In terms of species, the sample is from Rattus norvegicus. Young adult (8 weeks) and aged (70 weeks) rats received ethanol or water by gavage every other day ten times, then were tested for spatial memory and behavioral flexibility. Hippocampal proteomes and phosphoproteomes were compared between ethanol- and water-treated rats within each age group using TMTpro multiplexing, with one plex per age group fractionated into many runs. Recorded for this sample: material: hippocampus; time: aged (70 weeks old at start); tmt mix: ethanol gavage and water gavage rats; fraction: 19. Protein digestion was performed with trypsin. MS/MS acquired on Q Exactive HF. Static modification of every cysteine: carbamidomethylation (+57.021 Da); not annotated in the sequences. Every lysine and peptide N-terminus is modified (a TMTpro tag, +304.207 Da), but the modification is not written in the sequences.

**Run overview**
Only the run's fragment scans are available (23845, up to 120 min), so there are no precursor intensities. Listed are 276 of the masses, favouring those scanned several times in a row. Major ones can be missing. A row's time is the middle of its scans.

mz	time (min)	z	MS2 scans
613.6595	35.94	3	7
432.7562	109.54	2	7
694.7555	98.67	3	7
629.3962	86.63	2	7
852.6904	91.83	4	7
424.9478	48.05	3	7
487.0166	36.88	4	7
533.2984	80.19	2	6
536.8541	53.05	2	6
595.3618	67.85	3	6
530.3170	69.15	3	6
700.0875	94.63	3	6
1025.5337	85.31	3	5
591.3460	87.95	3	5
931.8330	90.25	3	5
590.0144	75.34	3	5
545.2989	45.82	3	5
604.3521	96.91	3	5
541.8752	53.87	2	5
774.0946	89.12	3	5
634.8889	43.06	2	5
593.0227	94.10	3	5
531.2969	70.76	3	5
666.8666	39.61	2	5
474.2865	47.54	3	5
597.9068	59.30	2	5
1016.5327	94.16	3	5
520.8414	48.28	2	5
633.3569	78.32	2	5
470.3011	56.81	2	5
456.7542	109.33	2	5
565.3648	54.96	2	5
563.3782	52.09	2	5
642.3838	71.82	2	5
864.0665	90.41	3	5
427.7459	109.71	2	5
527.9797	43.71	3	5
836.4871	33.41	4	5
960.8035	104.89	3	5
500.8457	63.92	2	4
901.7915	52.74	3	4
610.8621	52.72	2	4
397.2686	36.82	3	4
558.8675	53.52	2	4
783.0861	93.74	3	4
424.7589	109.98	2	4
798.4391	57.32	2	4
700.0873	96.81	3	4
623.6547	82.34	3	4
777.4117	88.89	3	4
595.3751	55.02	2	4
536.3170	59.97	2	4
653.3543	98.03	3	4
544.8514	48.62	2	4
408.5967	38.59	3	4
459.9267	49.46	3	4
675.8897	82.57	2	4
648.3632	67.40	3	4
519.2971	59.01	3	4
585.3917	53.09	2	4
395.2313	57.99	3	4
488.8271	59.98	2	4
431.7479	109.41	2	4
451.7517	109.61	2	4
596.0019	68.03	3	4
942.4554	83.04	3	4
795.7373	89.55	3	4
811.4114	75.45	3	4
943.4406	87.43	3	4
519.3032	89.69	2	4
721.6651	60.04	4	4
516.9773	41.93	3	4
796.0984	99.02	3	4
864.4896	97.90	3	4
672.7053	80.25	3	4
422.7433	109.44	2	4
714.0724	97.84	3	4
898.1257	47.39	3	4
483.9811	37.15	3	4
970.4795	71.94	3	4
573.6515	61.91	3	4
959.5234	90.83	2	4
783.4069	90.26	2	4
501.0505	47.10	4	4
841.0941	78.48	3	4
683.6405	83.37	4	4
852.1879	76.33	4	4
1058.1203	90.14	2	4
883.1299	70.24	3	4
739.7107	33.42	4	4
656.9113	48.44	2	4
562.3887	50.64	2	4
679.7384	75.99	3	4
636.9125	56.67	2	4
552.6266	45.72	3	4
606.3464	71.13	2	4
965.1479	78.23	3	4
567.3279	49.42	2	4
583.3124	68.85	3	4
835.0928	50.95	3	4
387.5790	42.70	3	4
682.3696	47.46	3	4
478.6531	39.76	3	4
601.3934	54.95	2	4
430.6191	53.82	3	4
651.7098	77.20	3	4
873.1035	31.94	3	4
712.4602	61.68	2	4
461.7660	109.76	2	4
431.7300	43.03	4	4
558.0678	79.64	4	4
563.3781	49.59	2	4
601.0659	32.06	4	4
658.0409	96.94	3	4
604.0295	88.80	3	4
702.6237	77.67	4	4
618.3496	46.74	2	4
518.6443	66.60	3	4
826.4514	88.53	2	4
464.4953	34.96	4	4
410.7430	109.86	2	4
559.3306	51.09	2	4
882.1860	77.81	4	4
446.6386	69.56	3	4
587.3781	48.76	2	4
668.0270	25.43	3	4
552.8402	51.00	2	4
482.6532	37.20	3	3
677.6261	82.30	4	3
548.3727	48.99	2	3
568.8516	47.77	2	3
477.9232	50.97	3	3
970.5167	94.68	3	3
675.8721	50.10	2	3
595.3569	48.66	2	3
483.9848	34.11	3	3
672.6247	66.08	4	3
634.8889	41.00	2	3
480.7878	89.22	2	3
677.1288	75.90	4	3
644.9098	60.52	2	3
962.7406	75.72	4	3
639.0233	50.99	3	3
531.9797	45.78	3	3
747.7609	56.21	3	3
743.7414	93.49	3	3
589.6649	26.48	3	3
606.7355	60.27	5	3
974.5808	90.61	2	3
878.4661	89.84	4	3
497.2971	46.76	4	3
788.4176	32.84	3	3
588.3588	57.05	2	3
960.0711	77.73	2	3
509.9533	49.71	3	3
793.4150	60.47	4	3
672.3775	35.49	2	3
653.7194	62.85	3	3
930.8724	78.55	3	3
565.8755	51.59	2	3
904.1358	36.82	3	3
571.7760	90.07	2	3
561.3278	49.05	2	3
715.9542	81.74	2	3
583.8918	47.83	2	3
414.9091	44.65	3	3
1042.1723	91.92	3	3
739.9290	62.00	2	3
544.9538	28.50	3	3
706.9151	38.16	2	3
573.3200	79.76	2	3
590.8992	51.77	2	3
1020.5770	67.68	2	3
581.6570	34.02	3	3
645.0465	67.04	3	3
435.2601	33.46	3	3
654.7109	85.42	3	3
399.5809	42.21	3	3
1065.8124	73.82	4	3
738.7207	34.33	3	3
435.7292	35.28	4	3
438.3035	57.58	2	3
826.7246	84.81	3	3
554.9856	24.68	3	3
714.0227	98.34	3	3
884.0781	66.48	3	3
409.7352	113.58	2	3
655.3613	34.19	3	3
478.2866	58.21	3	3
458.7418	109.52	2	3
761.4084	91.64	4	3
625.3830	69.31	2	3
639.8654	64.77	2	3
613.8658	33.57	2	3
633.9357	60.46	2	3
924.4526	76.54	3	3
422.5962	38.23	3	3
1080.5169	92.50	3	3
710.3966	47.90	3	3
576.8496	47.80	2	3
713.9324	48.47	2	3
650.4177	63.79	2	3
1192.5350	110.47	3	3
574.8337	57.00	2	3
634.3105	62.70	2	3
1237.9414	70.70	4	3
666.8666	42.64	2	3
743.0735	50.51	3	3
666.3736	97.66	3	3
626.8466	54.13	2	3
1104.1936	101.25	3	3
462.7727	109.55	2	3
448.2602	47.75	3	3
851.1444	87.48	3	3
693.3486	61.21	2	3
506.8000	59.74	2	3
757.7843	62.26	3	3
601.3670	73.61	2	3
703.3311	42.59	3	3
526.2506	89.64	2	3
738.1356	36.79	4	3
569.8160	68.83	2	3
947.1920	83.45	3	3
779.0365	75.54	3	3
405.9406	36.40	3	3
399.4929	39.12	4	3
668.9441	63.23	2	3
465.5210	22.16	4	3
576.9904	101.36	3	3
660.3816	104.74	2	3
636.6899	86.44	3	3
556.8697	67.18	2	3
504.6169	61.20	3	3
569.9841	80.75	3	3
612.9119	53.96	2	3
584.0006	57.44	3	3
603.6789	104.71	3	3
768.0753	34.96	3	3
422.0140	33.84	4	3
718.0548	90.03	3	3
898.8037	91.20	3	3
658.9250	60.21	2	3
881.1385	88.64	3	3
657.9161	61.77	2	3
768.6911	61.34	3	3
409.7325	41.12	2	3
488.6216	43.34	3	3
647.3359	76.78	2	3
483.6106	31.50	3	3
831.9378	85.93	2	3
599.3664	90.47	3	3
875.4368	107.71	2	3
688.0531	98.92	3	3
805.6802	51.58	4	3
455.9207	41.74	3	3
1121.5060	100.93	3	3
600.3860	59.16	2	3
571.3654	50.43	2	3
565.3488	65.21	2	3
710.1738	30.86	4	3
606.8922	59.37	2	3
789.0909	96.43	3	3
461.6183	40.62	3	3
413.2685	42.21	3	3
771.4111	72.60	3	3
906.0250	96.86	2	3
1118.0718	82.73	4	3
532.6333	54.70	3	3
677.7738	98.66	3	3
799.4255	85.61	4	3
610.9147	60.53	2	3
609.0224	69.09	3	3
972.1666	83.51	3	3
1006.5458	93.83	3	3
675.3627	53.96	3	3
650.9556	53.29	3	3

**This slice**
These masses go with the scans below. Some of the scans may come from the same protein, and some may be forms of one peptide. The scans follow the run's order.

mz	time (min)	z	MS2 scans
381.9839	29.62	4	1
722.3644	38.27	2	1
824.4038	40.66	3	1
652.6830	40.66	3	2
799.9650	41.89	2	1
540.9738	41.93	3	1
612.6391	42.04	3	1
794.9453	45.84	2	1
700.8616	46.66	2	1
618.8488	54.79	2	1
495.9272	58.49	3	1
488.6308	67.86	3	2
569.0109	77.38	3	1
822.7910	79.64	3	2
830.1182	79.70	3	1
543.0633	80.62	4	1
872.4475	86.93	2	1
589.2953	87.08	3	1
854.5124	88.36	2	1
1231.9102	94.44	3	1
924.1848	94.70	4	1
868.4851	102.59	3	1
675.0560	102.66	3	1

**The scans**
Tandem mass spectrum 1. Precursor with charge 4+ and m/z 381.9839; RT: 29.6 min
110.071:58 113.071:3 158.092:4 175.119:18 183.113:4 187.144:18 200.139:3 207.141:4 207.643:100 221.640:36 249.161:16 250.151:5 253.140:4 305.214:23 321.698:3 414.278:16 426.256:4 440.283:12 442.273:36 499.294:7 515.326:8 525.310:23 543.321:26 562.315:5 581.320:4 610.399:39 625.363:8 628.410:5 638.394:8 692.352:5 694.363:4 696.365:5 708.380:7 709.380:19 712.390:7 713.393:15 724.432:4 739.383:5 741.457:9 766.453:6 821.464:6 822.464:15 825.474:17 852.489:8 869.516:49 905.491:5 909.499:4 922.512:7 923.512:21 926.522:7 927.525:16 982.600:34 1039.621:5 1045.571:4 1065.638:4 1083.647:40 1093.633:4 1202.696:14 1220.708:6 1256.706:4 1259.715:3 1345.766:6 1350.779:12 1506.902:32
Annotated peaks: immonium H = 110.071; y1-17 = 158.092; y1 = 175.119; b1^2 = 221.640; whole tag = 305.214; b3^2 = 321.698; a1 = 414.278; b1 = 442.273; y6-18 = 1065.638; y6 = 1083.647
Putative peptide: HLSFKER - very low, 25%
Source protein: Upstream binding transcription factor like 1 (ENSRNOG00000070900, A0A8I5ZWD0), if the peptide is right

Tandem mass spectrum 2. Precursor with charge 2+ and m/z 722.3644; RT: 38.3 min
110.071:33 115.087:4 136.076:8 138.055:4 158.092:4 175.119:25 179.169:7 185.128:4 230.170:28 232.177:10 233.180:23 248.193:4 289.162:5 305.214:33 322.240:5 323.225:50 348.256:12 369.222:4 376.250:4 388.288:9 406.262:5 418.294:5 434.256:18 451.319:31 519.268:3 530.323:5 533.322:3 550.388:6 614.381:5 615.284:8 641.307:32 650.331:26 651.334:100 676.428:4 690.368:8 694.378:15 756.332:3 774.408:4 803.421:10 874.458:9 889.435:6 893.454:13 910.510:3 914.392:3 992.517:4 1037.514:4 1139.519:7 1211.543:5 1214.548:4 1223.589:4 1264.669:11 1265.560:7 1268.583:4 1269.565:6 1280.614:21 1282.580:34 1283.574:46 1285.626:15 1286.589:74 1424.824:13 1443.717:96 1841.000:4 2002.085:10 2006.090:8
Annotated peaks: immonium Y = 136.076; y1-17 = 158.092; y1 = 175.119; whole tag = 305.214; b2 = 530.323; y5 = 641.307; y6 = 756.332; b5 = 803.421; b6 = 874.458; b7 = 1037.514; prec = 1443.717
Putative peptide: PQSADAYMTR - high, 90%
Source protein: WD repeat domain 47 (Wdr47, G3V9M3)

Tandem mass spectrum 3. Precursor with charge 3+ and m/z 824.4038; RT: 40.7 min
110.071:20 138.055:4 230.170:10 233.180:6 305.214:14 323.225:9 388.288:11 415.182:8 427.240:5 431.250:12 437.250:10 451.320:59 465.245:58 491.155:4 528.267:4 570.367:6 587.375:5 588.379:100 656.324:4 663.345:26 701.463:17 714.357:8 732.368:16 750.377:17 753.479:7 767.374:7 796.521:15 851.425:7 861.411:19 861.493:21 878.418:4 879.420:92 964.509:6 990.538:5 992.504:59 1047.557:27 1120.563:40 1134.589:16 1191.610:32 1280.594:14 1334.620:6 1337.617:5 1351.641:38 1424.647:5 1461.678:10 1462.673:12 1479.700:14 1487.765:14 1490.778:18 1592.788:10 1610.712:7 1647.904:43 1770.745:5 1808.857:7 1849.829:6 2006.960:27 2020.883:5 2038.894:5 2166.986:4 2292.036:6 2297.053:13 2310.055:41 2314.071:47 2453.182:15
Annotated peaks: immonium H = 110.071; whole tag = 305.214; PTSE internal = 415.182; y4^2 = 431.250; a1 = 437.250; y1 = 451.320; b1 = 465.245; PTSEI internal = 528.267; y2-18 = 570.367; y2 = 588.379; PTSEIQ internal = 656.324; b3 = 663.345; y3 = 701.463; b4-18 = 732.368; b4 = 750.377; a5 = 851.425; y12^2 = 861.411; y4 = 861.493; b5 = 879.420; a6 = 964.509; y5 = 990.538; b6 = 992.504; y6 = 1047.557; b7 = 1120.563; y7 = 1134.589; y8 = 1191.610; b8 = 1280.594; y9-17 = 1334.620; b9 = 1337.617; y9 = 1351.641; b10 = 1424.647; y10-18 = 1461.678; y10-17 = 1462.673; y10 = 1479.700; y11 = 1592.788; b12 = 1610.712; b13 = 1770.745; y13 = 1808.857; y15 = 2006.960; b15 = 2020.883
Putative peptide: CPTSEIQCGSGECIHK - very high, 99%
Source protein: Very low-density lipoprotein receptor (Vldlr, P98166)

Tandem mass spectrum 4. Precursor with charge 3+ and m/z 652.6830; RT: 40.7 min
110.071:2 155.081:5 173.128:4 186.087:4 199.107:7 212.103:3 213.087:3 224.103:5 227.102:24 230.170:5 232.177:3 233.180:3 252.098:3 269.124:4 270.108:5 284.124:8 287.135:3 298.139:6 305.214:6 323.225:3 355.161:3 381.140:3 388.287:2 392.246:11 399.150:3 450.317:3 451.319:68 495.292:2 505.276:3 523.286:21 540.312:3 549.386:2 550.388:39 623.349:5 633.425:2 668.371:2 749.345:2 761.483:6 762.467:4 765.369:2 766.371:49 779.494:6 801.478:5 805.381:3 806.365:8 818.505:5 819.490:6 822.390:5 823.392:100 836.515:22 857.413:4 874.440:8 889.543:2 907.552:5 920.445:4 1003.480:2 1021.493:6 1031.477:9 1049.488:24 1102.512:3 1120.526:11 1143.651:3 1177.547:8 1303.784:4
Annotated peaks: GP internal = 155.081; GQ internal = 186.087; PE-28 internal = 199.107; PE internal = 227.102; GQT-18 internal = 269.124; DGP internal = 270.108; GPE internal = 284.124; GQT internal = 287.135; PEA internal = 298.139; whole tag = 305.214; GPEA internal = 355.161; b1 = 392.246; DGPE internal = 399.150; y1 = 451.319; a2 = 495.292; b2-18 = 505.276; b2 = 523.286; y2 = 550.388; a3 = 623.349; y3-18 = 633.425; b4-17 = 749.345; y4-18 = 761.483; y4-17 = 762.467; b4 = 766.371; y4 = 779.494; b5-18 = 805.381; b5-17 = 806.365; y5-18 = 818.505; y5-17 = 819.490; b5 = 823.392; y5 = 836.515; y6-18 = 889.543; y6 = 907.552; b6 = 920.445; a7 = 1021.493; b7-18 = 1031.477; b7 = 1049.488; b8-18 = 1102.512; b8 = 1120.526; b9 = 1177.547
Putative peptide: SMQDGPEAGQTVK - very high, 99%
Source protein: Bis(5'-adenosyl)-triphosphatase (Fhit, Q9JIX3)

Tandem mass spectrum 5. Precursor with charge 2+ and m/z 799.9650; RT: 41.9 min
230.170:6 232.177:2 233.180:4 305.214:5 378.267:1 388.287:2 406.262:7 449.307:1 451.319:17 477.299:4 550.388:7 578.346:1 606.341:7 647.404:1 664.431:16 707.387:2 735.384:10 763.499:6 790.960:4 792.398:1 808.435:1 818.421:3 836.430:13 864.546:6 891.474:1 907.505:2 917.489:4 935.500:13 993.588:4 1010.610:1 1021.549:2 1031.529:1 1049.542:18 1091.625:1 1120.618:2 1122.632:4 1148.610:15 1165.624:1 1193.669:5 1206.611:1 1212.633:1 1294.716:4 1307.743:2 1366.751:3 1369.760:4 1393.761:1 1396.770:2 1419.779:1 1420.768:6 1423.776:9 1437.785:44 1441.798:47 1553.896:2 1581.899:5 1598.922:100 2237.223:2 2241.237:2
Annotated peaks: whole tag = 305.214; a1 = 378.267; b1 = 406.262; a2 = 449.307; y1 = 451.319; b2 = 477.299; y2 = 550.388; a3 = 578.346; b3 = 606.341; y3-17 = 647.404; y3 = 664.431; a4 = 707.387; b4 = 735.384; y4 = 763.499; prec-18^2 = 790.960; a5 = 808.435; b5-18 = 818.421; b5 = 836.430; y5 = 864.546; a6 = 907.505; b6-18 = 917.489; b6 = 935.500; y6 = 993.588; a7 = 1021.549; b7-18 = 1031.529; b7 = 1049.542; a8 = 1120.618; y7 = 1122.632; b8 = 1148.610; y8 = 1193.669; prec = 1598.922
Putative peptide: TAEETVNVK - very high, 99%
Source protein: WD repeat domain 47 (Wdr47, G3V9M3)

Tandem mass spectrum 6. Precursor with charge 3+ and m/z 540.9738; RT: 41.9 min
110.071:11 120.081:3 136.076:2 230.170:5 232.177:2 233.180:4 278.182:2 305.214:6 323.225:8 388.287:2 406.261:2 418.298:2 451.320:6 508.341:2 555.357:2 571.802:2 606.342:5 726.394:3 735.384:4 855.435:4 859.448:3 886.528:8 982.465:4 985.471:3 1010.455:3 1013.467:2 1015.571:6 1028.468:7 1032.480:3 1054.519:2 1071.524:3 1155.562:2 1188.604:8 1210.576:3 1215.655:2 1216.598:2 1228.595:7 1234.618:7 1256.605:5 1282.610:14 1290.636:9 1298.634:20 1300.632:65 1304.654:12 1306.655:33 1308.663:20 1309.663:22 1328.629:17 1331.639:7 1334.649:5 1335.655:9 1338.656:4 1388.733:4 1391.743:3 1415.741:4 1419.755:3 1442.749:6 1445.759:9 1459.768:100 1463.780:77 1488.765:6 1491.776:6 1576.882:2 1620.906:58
Annotated peaks: none
Putative peptide: no reliable match

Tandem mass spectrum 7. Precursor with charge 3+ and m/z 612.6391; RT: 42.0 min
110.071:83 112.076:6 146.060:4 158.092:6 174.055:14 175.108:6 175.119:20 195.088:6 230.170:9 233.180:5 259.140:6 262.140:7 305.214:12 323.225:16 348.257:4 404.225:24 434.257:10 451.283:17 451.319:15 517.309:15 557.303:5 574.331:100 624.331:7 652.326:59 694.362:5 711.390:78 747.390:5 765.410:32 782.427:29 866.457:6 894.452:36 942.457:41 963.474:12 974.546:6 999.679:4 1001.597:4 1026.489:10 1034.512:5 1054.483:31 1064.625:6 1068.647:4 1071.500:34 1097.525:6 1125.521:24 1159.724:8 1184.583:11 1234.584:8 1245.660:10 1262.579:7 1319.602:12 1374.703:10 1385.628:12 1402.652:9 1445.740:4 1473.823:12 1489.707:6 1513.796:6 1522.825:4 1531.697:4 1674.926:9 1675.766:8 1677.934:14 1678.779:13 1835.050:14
Annotated peaks: none
Putative peptide: no confident match

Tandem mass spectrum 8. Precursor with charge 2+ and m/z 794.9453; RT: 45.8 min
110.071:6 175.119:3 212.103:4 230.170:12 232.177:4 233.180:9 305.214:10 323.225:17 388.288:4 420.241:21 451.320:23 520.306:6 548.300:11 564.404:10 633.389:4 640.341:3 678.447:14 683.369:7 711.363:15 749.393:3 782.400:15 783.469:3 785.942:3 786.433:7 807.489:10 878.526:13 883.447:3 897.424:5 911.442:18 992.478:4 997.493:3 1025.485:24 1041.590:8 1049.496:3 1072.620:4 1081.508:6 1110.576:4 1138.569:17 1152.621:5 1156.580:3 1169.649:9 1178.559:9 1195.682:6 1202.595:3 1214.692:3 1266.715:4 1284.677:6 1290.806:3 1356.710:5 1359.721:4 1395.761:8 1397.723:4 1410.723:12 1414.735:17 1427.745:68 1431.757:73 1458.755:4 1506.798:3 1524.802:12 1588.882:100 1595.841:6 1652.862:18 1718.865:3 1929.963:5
Annotated peaks: whole tag = 305.214; b1 = 420.241; y1 = 451.320; a2 = 520.306; b2 = 548.300; y2 = 564.404; y3 = 678.447; a3 = 683.369; b3 = 711.363; b4 = 782.400; prec-18^2 = 785.942; prec-17^2 = 786.433; y4 = 807.489; y5 = 878.526; a5 = 883.447; b5 = 911.442; a6 = 997.493; b6 = 1025.485; y6 = 1041.590; a7 = 1110.576; b7 = 1138.569; y7-17 = 1152.621; y7 = 1169.649; prec = 1588.882
Putative peptide: DQYAENLK - very high, 99%
Source protein: RCG45495, isoform CRA_a (Golga2, A6JU51)

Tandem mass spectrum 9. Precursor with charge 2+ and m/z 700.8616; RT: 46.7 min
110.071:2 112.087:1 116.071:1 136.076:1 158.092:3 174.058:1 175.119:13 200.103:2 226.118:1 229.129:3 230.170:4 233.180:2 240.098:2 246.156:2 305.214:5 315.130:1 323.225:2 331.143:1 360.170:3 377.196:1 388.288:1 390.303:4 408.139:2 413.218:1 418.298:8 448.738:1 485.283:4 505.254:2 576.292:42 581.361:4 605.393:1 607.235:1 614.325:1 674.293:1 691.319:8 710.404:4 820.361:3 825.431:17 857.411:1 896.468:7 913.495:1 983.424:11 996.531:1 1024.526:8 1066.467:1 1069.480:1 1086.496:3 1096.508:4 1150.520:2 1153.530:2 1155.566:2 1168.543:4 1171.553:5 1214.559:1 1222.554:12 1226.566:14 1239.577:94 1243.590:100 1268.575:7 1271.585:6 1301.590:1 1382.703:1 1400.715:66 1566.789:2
Annotated peaks: immonium R-17 = 112.087; immonium Y = 136.076; y1-17 = 158.092; y1 = 175.119; y2-17 = 229.129; y2 = 246.156; whole tag = 305.214; DAQ internal = 315.130; AQM internal = 331.143; y3-17 = 360.170; y3 = 377.196; a1 = 390.303; YED internal = 408.139; b1 = 418.298; y4 = 505.254; y5 = 576.292; b2 = 581.361; y6-17 = 674.293; y6 = 691.319; b3 = 710.404; y7 = 820.361; b4 = 825.431; b5 = 896.468; y8 = 983.424; a6 = 996.531; b6 = 1024.526; b7 = 1155.566; prec = 1400.715
Putative peptide: LYEDAQMAR - very high, 99%
Source protein: Rap guanine nucleotide exchange factor 2 (Rapgef2, F1M386)

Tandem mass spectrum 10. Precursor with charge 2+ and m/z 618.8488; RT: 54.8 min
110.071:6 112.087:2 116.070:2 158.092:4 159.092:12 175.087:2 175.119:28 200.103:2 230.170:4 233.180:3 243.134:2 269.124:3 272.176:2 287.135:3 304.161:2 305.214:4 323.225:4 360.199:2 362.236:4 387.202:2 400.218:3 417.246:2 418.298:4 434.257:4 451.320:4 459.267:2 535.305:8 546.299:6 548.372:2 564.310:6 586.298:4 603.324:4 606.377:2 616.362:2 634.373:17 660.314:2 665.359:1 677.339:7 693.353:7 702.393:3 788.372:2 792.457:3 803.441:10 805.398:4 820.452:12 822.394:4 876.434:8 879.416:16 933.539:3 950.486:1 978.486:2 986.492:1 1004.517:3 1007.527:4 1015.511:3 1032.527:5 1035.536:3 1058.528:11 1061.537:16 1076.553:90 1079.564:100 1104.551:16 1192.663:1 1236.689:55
Annotated peaks: immonium R-17 = 112.087; y1-17 = 158.092; immonium W = 159.092; y1 = 175.119; y2-17 = 287.135; y2 = 304.161; whole tag = 305.214; TVW internal = 387.202; y3-17 = 400.218; y3 = 417.246; b1 = 434.257; b2 = 535.305; y4-17 = 586.298; y4 = 603.324; a3 = 606.377; b3-18 = 616.362; b3 = 634.373; y5 = 702.393; a4 = 792.457; y6 = 803.441; b4 = 820.452; b5 = 933.539; prec = 1236.689
Putative peptide: ETVWLER - very high, 99%
Source protein: Microtubule-associated protein 7 (Map7, A0ABK0L9L9)

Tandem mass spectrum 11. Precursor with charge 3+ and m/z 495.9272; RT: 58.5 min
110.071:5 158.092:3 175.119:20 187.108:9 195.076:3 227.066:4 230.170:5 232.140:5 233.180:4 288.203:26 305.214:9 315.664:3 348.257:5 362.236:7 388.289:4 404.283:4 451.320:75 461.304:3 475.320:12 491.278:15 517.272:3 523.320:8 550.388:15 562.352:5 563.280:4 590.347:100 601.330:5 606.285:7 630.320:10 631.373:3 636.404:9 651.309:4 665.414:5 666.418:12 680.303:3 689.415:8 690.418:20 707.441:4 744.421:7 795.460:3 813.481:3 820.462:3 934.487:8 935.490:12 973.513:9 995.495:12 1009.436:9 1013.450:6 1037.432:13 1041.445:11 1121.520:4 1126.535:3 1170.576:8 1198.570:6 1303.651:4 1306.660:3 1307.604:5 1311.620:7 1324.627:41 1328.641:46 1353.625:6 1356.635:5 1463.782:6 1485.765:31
Annotated peaks: y1-17 = 158.092; y1 = 175.119; y2 = 288.203; whole tag = 305.214; a1 = 348.257; y5 = 601.330; y7 = 813.481; y8 = 973.513; a8 = 1170.576; b8 = 1198.570; prec = 1485.765
Putative peptide: ADCLVPSEIR and a sodium ion in place of a proton (+21.982 Da), position not fixed by the fragments - low, 40%
Source protein: Septin-5 (Septin5, Q9JJM9), if the peptide is right

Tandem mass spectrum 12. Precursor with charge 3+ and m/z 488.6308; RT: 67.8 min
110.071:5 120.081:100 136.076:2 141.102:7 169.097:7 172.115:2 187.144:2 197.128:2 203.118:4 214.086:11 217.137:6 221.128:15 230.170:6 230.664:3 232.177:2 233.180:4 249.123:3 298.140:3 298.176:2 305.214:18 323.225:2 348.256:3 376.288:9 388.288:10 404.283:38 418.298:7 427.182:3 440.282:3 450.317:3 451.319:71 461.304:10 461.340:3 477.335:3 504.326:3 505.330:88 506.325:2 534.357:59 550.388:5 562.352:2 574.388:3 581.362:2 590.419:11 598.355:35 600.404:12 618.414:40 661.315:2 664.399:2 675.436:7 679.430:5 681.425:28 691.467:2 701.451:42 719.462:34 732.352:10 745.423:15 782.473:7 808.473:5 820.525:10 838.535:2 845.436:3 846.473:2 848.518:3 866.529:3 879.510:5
Annotated peaks: immonium F = 120.081; TF-28 internal = 221.128; TF internal = 249.123; whole tag = 305.214; a1 = 376.288; b1 = 404.283; y1 = 451.319; a2 = 477.335; b2 = 505.330; y2-64 = 534.357; a3 = 590.419; y2 = 598.355; b3-18 = 600.404; b3 = 618.414; y3-64 = 681.425; a4 = 691.467; b4-18 = 701.451; b4 = 719.462; y3 = 745.423; y4-64 = 782.473; a5 = 838.535; y4 = 846.473; b5-18 = 848.518; b5 = 866.529
Putative peptide: VTITFM(+15.99)K - very high, 99%
Source protein: Serine/threonine-protein phosphatase 5 (Ppp5c, P53042)

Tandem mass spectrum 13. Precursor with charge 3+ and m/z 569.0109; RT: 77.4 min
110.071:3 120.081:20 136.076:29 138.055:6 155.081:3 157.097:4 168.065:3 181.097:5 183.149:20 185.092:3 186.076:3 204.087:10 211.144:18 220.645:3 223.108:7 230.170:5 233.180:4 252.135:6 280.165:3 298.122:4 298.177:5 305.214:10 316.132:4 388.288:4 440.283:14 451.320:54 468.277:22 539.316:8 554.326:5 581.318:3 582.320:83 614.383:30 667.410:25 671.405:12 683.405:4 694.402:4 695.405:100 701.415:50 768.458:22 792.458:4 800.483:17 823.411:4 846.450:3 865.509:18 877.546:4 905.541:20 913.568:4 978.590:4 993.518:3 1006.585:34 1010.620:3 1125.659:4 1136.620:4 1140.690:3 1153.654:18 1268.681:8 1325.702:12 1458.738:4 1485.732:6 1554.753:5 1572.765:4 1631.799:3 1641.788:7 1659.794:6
Annotated peaks: immonium Y = 136.076; IP-28 internal = 183.149; IP internal = 211.144; whole tag = 305.214; a1 = 440.283; y1 = 451.320; b1 = 468.277; a2 = 554.326; b2 = 582.320; y2 = 614.383; a3 = 667.410; y3-18 = 683.405; b3 = 695.405; y3 = 701.415; b4 = 792.458; y4 = 800.483; a5 = 877.546; b5 = 905.541; y5 = 913.568; y6 = 1010.620
Putative peptide: YNIPLVSYK - very high, 99%
Source protein: SNF-related serine/threonine-protein kinase (Snrk, Q63553)

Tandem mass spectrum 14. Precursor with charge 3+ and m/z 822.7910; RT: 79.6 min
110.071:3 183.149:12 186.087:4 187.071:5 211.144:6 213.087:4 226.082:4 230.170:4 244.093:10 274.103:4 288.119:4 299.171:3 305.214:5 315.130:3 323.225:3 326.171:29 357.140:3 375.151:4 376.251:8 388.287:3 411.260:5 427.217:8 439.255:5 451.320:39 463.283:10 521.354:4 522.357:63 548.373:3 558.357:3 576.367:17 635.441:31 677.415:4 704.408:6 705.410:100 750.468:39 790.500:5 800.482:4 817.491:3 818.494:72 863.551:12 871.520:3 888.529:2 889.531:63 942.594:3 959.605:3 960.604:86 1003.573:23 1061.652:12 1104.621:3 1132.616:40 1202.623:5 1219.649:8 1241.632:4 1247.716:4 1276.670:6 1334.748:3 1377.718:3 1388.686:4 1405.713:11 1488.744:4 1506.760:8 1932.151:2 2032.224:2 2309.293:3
Annotated peaks: PL-28 internal = 183.149; AN internal = 186.087; GE internal = 187.071; PL internal = 211.144; NE-18 internal = 226.082; NE internal = 244.093; ESG internal = 274.103; GET internal = 288.119; IAN internal = 299.171; whole tag = 305.214; ANE internal = 315.130; PLD internal = 326.171; SGET internal = 375.151; b1 = 376.251; TPLD internal = 427.217; PLDI internal = 439.255; y1 = 451.320; b2 = 463.283; y2 = 522.357; a3 = 548.373; b3-18 = 558.357; b3 = 576.367; y3 = 635.441; a4 = 677.415; b4 = 705.410; y4 = 750.468; a5 = 790.500; b5-18 = 800.482; b5 = 818.494; y5 = 863.551; b6-18 = 871.520; b6 = 889.531; y6-18 = 942.594; y6 = 960.604; b7 = 1003.573; y7 = 1061.652; a8 = 1104.621; b8 = 1132.616; b9-17 = 1202.623; b9 = 1219.649; y9 = 1247.716; b10 = 1276.670; y10 = 1334.748; a11 = 1377.718; b11-17 = 1388.686; b11 = 1405.713; b12-18 = 1488.744; b12 = 1506.760
Putative peptide: ASIEIANESGETPLDIAK - very high, 99%
Source protein: ArfGAP with SH3 domain, ankyrin repeat and PH domain 2 (Asap2, A0A8I6GLF1)

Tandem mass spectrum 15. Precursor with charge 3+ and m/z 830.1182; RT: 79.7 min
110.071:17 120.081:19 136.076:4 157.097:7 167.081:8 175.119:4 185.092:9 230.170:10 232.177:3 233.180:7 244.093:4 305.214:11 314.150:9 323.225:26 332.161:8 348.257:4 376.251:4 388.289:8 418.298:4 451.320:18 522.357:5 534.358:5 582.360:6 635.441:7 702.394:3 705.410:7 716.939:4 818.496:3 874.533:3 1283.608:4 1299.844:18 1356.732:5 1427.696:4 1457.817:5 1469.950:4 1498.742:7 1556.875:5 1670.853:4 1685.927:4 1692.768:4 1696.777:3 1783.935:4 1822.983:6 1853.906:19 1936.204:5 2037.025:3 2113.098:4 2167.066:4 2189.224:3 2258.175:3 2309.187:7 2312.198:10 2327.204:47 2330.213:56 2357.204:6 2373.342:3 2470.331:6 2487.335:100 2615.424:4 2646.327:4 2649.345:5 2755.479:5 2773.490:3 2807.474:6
Annotated peaks: whole tag = 305.214; a1 = 348.257; b1 = 376.251; y1 = 451.320; y2 = 522.357; y3 = 635.441; b4 = 705.410; b5 = 818.496; y10 = 1356.732; b11 = 1427.696; y13 = 1670.853; y14 = 1783.935; b15 = 1853.906; y17 = 2113.098
Putative peptide: ASIEIANESGETPLDIAK + a sodium ion in place of a proton (+21.982 Da) (site open) - low, 40%
Source protein: ArfGAP with SH3 domain, ankyrin repeat and PH domain 2 (Asap2, A0A8I6GLF1), if the peptide is right

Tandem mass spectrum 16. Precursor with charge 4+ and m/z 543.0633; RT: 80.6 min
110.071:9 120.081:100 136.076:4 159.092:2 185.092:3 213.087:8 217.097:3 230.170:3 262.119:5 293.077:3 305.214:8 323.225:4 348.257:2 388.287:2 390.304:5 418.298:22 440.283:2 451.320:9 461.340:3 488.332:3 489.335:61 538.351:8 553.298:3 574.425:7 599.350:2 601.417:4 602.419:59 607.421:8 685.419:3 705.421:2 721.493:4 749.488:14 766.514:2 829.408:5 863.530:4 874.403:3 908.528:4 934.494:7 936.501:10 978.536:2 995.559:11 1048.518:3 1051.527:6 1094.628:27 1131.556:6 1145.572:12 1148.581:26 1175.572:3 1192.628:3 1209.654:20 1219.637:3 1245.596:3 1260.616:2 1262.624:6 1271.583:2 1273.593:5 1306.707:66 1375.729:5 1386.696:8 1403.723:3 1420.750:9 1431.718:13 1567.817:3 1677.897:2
Annotated peaks: immonium F = 120.081; immonium W = 159.092; PD-28 internal = 185.092; PD internal = 213.087; FN internal = 262.119; whole tag = 305.214; a1 = 390.304; b1 = 418.298; y1 = 451.320; a2 = 461.340; b2 = 489.335; a3 = 574.425; b3 = 602.419; y2 = 607.421; y3-17 = 705.421; a4 = 721.493; b4 = 749.488; b5 = 863.530; y4 = 908.528; y5-17 = 978.536; y5 = 995.559; y6 = 1094.628; y7-17 = 1192.628; y7 = 1209.654; y8 = 1306.707; y9-17 = 1403.723; y9 = 1420.750; y10 = 1567.817
Putative peptide: LALFNPDVSWDRK - very high, 99%
Source protein: Cytochrome c oxidase subunit NDUFA4 (Ndufa4, A6IDY9)

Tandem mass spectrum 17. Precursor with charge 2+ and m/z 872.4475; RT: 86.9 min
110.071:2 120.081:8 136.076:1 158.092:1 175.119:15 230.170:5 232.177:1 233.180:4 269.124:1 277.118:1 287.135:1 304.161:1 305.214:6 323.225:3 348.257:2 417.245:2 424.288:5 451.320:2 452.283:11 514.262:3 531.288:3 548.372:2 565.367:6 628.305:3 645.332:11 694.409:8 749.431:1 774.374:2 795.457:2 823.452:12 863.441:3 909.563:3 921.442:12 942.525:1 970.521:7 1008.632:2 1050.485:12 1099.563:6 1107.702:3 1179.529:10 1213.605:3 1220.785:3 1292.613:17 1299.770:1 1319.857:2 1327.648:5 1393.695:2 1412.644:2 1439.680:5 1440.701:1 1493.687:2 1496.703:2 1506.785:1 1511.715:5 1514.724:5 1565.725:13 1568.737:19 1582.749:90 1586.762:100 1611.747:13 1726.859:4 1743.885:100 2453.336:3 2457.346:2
Annotated peaks: immonium F = 120.081; y1-17 = 158.092; y1 = 175.119; y2-17 = 287.135; y2 = 304.161; whole tag = 305.214; y3 = 417.245; a1 = 424.288; b1 = 452.283; y4-17 = 514.262; y4 = 531.288; b2 = 565.367; y5-17 = 628.305; y5 = 645.332; b3 = 694.409; y6 = 774.374; a4 = 795.457; b4 = 823.452; prec-18^2 = 863.441; y7 = 921.442; a5 = 942.525; b5 = 970.521; y8 = 1050.485; b6 = 1099.563; y9 = 1179.529; b7 = 1213.605; y10 = 1292.613; b8 = 1327.648; prec = 1743.885
Putative peptide: FLEEFENNLER - very high, 99%
Source protein: Rap guanine nucleotide exchange factor 2 (Rapgef2, F1M386)

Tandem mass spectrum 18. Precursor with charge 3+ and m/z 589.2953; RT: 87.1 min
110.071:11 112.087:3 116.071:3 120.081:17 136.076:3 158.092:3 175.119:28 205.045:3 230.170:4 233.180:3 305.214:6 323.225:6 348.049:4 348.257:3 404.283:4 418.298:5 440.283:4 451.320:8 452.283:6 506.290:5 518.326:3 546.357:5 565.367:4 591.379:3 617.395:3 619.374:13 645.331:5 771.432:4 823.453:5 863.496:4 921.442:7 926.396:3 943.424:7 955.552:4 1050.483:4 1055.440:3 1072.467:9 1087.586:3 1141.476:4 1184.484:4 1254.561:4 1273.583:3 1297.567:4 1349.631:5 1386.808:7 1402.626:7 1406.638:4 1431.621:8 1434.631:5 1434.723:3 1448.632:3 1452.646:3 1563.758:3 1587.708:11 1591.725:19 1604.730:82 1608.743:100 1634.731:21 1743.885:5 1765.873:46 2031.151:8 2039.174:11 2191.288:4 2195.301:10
Compared with scan 17, the neutral mass is about 21.98 Da heavier. Recurring here: scan 17's b1, b2, b4, y1 and y5. Moved by the same mass: scan 17's b8 to 1349.631, y7 to 943.424, y8 to 1072.467.
Annotated peaks: immonium R-17 = 112.087; immonium F = 120.081; y1-17 = 158.092; y1 = 175.119; whole tag = 305.214; b1 = 452.283; b2 = 565.367; y5 = 645.331; b4 = 823.453; y7-17 = 926.396; y7 = 943.424; y8-17 = 1055.440; y8 = 1072.467; y9-17 = 1184.484; y10-17 = 1297.567; b8 = 1349.631; prec = 1765.873
Putative peptide: FLEEFENNLER and a sodium ion in place of a proton (+21.982 Da), position not fixed by the fragments - high, 90%
Source protein: Rap guanine nucleotide exchange factor 2 (Rapgef2, F1M386)

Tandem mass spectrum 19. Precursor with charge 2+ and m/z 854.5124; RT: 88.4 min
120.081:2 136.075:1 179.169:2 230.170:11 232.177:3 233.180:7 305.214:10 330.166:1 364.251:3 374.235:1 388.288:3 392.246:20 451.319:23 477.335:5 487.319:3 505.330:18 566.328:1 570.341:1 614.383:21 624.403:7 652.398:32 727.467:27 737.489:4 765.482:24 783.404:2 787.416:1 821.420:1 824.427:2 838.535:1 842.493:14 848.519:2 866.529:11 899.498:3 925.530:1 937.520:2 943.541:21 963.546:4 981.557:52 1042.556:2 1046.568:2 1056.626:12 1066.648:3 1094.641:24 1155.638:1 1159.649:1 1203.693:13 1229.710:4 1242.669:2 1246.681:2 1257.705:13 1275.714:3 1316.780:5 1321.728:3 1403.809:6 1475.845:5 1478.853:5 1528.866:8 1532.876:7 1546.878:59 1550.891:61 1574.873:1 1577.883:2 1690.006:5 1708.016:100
Annotated peaks: immonium F = 120.081; immonium Y = 136.075; whole tag = 305.214; LTD internal = 330.166; a1 = 364.251; b1 = 392.246; y1 = 451.319; a2 = 477.335; b2-18 = 487.319; b2 = 505.330; y2 = 614.383; a3 = 624.403; b3 = 652.398; y3 = 727.467; a4 = 737.489; b4 = 765.482; a5 = 838.535; y4 = 842.493; b5-18 = 848.519; b5 = 866.529; y5-18 = 925.530; y5 = 943.541; b6-18 = 963.546; b6 = 981.557; y6 = 1056.626; a7 = 1066.648; b7 = 1094.641; y7 = 1203.693; a8 = 1229.710; b8 = 1257.705; y8 = 1316.780; prec = 1708.016
Putative peptide: SLFLTDLYK - very high, 99%
Source protein: Septin-5 (Septin5, Q9JJM9)

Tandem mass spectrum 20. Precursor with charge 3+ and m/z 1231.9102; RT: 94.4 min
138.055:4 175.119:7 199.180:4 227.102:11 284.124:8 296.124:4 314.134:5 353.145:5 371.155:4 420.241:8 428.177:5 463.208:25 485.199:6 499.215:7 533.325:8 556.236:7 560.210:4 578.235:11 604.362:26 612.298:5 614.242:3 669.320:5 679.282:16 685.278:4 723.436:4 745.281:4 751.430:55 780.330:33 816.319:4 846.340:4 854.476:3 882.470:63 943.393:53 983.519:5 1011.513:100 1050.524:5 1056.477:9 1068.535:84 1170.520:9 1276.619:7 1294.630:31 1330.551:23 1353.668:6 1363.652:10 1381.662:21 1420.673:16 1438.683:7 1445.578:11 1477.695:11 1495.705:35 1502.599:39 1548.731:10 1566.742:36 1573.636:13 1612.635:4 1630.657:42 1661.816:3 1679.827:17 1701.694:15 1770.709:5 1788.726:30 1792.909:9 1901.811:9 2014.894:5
Annotated peaks: y1 = 175.119; PE internal = 227.102; EGP internal = 284.124; PES-18 internal = 296.124; PES internal = 314.134; GPES internal = 371.155; b1 = 420.241; PESGG internal = 428.177; y3 = 463.208; PESGGA internal = 499.215; b2 = 533.325; y4 = 578.235; b3 = 604.362; y5 = 679.282; a4 = 723.436; b4 = 751.430; y6 = 780.330; a5 = 854.476; b5 = 882.470; y7 = 943.393; a6 = 983.519; b6 = 1011.513; b7-18 = 1050.524; y8 = 1056.477; b7 = 1068.535; y9 = 1170.520; b9-18 = 1276.619; b9 = 1294.630; y10 = 1330.551; a10 = 1353.668; b10-18 = 1363.652; b10 = 1381.662; b11-18 = 1420.673; b11 = 1438.683; y11 = 1445.578; b12-18 = 1477.695; b12 = 1495.705; y12 = 1502.599; b13-18 = 1548.731; b13 = 1566.742; y13 = 1573.636; y14-18 = 1612.635; y14 = 1630.657; b14-18 = 1661.816; b14 = 1679.827; y15 = 1701.694; y16-18 = 1770.709; y16 = 1788.726; b15 = 1792.909; y17 = 1901.811; y18 = 2014.894
Putative peptide: DLAFMEGPESGGAILISAGAGDCNIYTTDCQR - very high, 99%
Source protein: WD repeat domain 47 (Wdr47, G3V9M3)

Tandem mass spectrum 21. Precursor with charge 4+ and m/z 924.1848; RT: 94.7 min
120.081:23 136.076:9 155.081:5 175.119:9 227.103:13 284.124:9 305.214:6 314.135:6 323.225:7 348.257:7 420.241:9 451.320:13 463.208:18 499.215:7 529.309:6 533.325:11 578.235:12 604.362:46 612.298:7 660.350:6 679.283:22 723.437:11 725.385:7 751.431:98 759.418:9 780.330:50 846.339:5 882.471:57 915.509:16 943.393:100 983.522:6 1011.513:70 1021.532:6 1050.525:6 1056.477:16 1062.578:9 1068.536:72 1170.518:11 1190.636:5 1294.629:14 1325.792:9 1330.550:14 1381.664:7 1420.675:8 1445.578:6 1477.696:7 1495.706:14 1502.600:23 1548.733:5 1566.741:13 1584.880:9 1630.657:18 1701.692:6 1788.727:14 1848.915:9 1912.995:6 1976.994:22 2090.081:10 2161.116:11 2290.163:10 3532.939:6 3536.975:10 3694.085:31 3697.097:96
The same neutral mass as scan 20, at another charge and at about the same time. Shared peaks include scan 20's y8, y9, y10, y11, y12, y14, y15 and y16.
Annotated peaks: immonium F = 120.081; immonium Y = 136.076; GP internal = 155.081; y1 = 175.119; PE internal = 227.103; EGP internal = 284.124; whole tag = 305.214; PES internal = 314.135; b1 = 420.241; y3 = 463.208; PESGGA internal = 499.215; b2 = 533.325; y4 = 578.235; b3 = 604.362; y5 = 679.283; a4 = 723.437; b4 = 751.431; y6 = 780.330; b5 = 882.471; y7 = 943.393; a6 = 983.522; b6 = 1011.513; b7-18 = 1050.525; y8 = 1056.477; b7 = 1068.536; y9 = 1170.518; b9 = 1294.629; y10 = 1330.550; b10 = 1381.664; b11-18 = 1420.675; y11 = 1445.578; b12-18 = 1477.696; b12 = 1495.706; y12 = 1502.600; b13-18 = 1548.733; b13 = 1566.741; y14 = 1630.657; y15 = 1701.692; y16 = 1788.727
Putative peptide: DLAFMEGPESGGAILISAGAGDCNIYTTDCQR - very high, 99%
Source protein: WD repeat domain 47 (Wdr47, G3V9M3)

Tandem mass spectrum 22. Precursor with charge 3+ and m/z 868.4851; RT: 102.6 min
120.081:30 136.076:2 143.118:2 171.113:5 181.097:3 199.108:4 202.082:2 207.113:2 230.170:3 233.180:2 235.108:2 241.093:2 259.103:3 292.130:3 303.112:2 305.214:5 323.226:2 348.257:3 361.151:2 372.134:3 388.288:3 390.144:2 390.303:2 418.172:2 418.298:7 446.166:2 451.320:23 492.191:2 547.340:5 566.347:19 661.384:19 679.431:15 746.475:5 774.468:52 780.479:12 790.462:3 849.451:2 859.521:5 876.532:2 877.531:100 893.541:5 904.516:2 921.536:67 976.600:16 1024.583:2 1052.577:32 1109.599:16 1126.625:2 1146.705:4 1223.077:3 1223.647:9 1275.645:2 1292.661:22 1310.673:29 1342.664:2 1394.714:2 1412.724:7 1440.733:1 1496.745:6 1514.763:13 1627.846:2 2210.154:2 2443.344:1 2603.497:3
Annotated peaks: immonium F = 120.081; GI-28 internal = 143.118; GI internal = 171.113; PT-18 internal = 181.097; PT internal = 199.108; NS internal = 202.082; SF-28 internal = 207.113; SF internal = 235.108; GNS-18 internal = 241.093; GNS internal = 259.103; SFG internal = 292.130; MGN internal = 303.112; whole tag = 305.214; MGNS internal = 390.144; a1 = 390.303; b1 = 418.298; y1 = 451.320; b2 = 547.340; y2 = 566.347; b3 = 661.384; y3 = 679.431; a4 = 746.475; b4 = 774.468; y4 = 780.479; y5-18 = 859.521; y5 = 877.531; a5 = 893.541; b5-17 = 904.516; b5 = 921.536; y6 = 976.600; a6 = 1024.583; b6 = 1052.577; b7 = 1109.599; y8 = 1146.705; b8 = 1223.647; b9-18 = 1292.661; b9 = 1310.673; b11-18 = 1496.745; b11 = 1514.763; b12 = 1627.846
Putative peptide: IENLFMGNSFGIVPTLDK - very high, 99%
Source protein: a variant or close relative of Rap guanine nucleotide exchange factor 2 (Rapgef2, F1M386)

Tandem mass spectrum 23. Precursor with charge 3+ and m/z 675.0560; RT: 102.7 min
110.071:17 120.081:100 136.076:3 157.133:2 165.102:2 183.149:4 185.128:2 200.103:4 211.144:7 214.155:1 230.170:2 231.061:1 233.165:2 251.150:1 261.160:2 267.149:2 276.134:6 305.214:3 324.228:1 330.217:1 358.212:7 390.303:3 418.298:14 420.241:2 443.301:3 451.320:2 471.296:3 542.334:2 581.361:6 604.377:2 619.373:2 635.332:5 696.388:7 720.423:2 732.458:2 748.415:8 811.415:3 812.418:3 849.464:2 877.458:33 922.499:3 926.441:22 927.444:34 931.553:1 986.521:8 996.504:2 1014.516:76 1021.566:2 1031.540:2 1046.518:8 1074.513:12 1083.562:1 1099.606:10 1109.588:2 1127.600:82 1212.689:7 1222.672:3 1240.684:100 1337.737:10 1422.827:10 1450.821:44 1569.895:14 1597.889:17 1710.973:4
Annotated peaks: immonium F = 120.081; whole tag = 305.214; y4-17 = 471.296; b3 = 619.373; b4 = 732.458; y8 = 922.499; b6 = 931.553; y9 = 1021.566
Putative peptide: VQSLQAAVGTFESILR - high, 90%
Source protein: Cytoskeleton-associated protein 4 (Ckap4, D3ZH41)

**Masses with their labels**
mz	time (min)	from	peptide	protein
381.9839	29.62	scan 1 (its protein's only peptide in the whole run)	HLSFKER (only a guess)	Upstream binding transcription factor like 1 (A0A8I5ZWD0), if the peptide is right (rests on one peptide)
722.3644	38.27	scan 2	PQSADAYMTR	Wdr47
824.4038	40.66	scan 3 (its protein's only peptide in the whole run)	CPTSEIQCGSGECIHK	Vldlr (rests on one peptide)
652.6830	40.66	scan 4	SMQDGPEAGQTVK	Fhit
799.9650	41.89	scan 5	TAEETVNVK	Wdr47
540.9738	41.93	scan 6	unlabelled	-
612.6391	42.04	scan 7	unlabelled	-
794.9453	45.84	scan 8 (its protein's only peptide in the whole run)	DQYAENLK	Golga2 (rests on one peptide)
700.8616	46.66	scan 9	LYEDAQMAR	Rapgef2
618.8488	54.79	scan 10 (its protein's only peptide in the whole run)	ETVWLER	Map7 (rests on one peptide)
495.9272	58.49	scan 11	ADCLVPSEIR, carrying a sodium ion in place of a proton (+21.982 Da) at an undetermined site (only a guess)	Septin5, if the peptide is right
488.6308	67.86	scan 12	VTITFM(+15.99)K	Ppp5c
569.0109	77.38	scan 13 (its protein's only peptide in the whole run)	YNIPLVSYK	Snrk (rests on one peptide)
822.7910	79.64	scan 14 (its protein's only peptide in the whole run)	ASIEIANESGETPLDIAK	Asap2 (rests on one peptide)
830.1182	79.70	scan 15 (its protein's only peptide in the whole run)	ASIEIANESGETPLDIAK plus a sodium ion in place of a proton (+21.982 Da), site not determined (only a guess)	Asap2, if the peptide is right (rests on one peptide)
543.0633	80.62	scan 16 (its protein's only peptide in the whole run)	LALFNPDVSWDRK	Ndufa4 (rests on one peptide)
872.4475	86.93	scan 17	FLEEFENNLER	Rapgef2
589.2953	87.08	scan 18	FLEEFENNLER, carrying a sodium ion in place of a proton (+21.982 Da) at an undetermined site	Rapgef2
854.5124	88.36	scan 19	SLFLTDLYK	Septin5
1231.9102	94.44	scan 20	DLAFMEGPESGGAILISAGAGDCNIYTTDCQR	Wdr47
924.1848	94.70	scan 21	DLAFMEGPESGGAILISAGAGDCNIYTTDCQR	Wdr47
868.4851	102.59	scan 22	IENLFMGNSFGIVPTLDK	a variant or close relative of Rapgef2
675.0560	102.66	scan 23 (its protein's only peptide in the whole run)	VQSLQAAVGTFESILR	Ckap4 (rests on one peptide)

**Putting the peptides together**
- Scans 2, 5, 20 and 21: 3 peptides of WD repeat domain 47 (Wdr47, G3V9M3). These scans cover residues 2-10, 309-318 and 722-753 of its 928 residues.
- Scans 9, 17, 18 and 22: 3 peptides of Rap guanine nucleotide exchange factor 2 (Rapgef2, F1M386) or of its close relatives.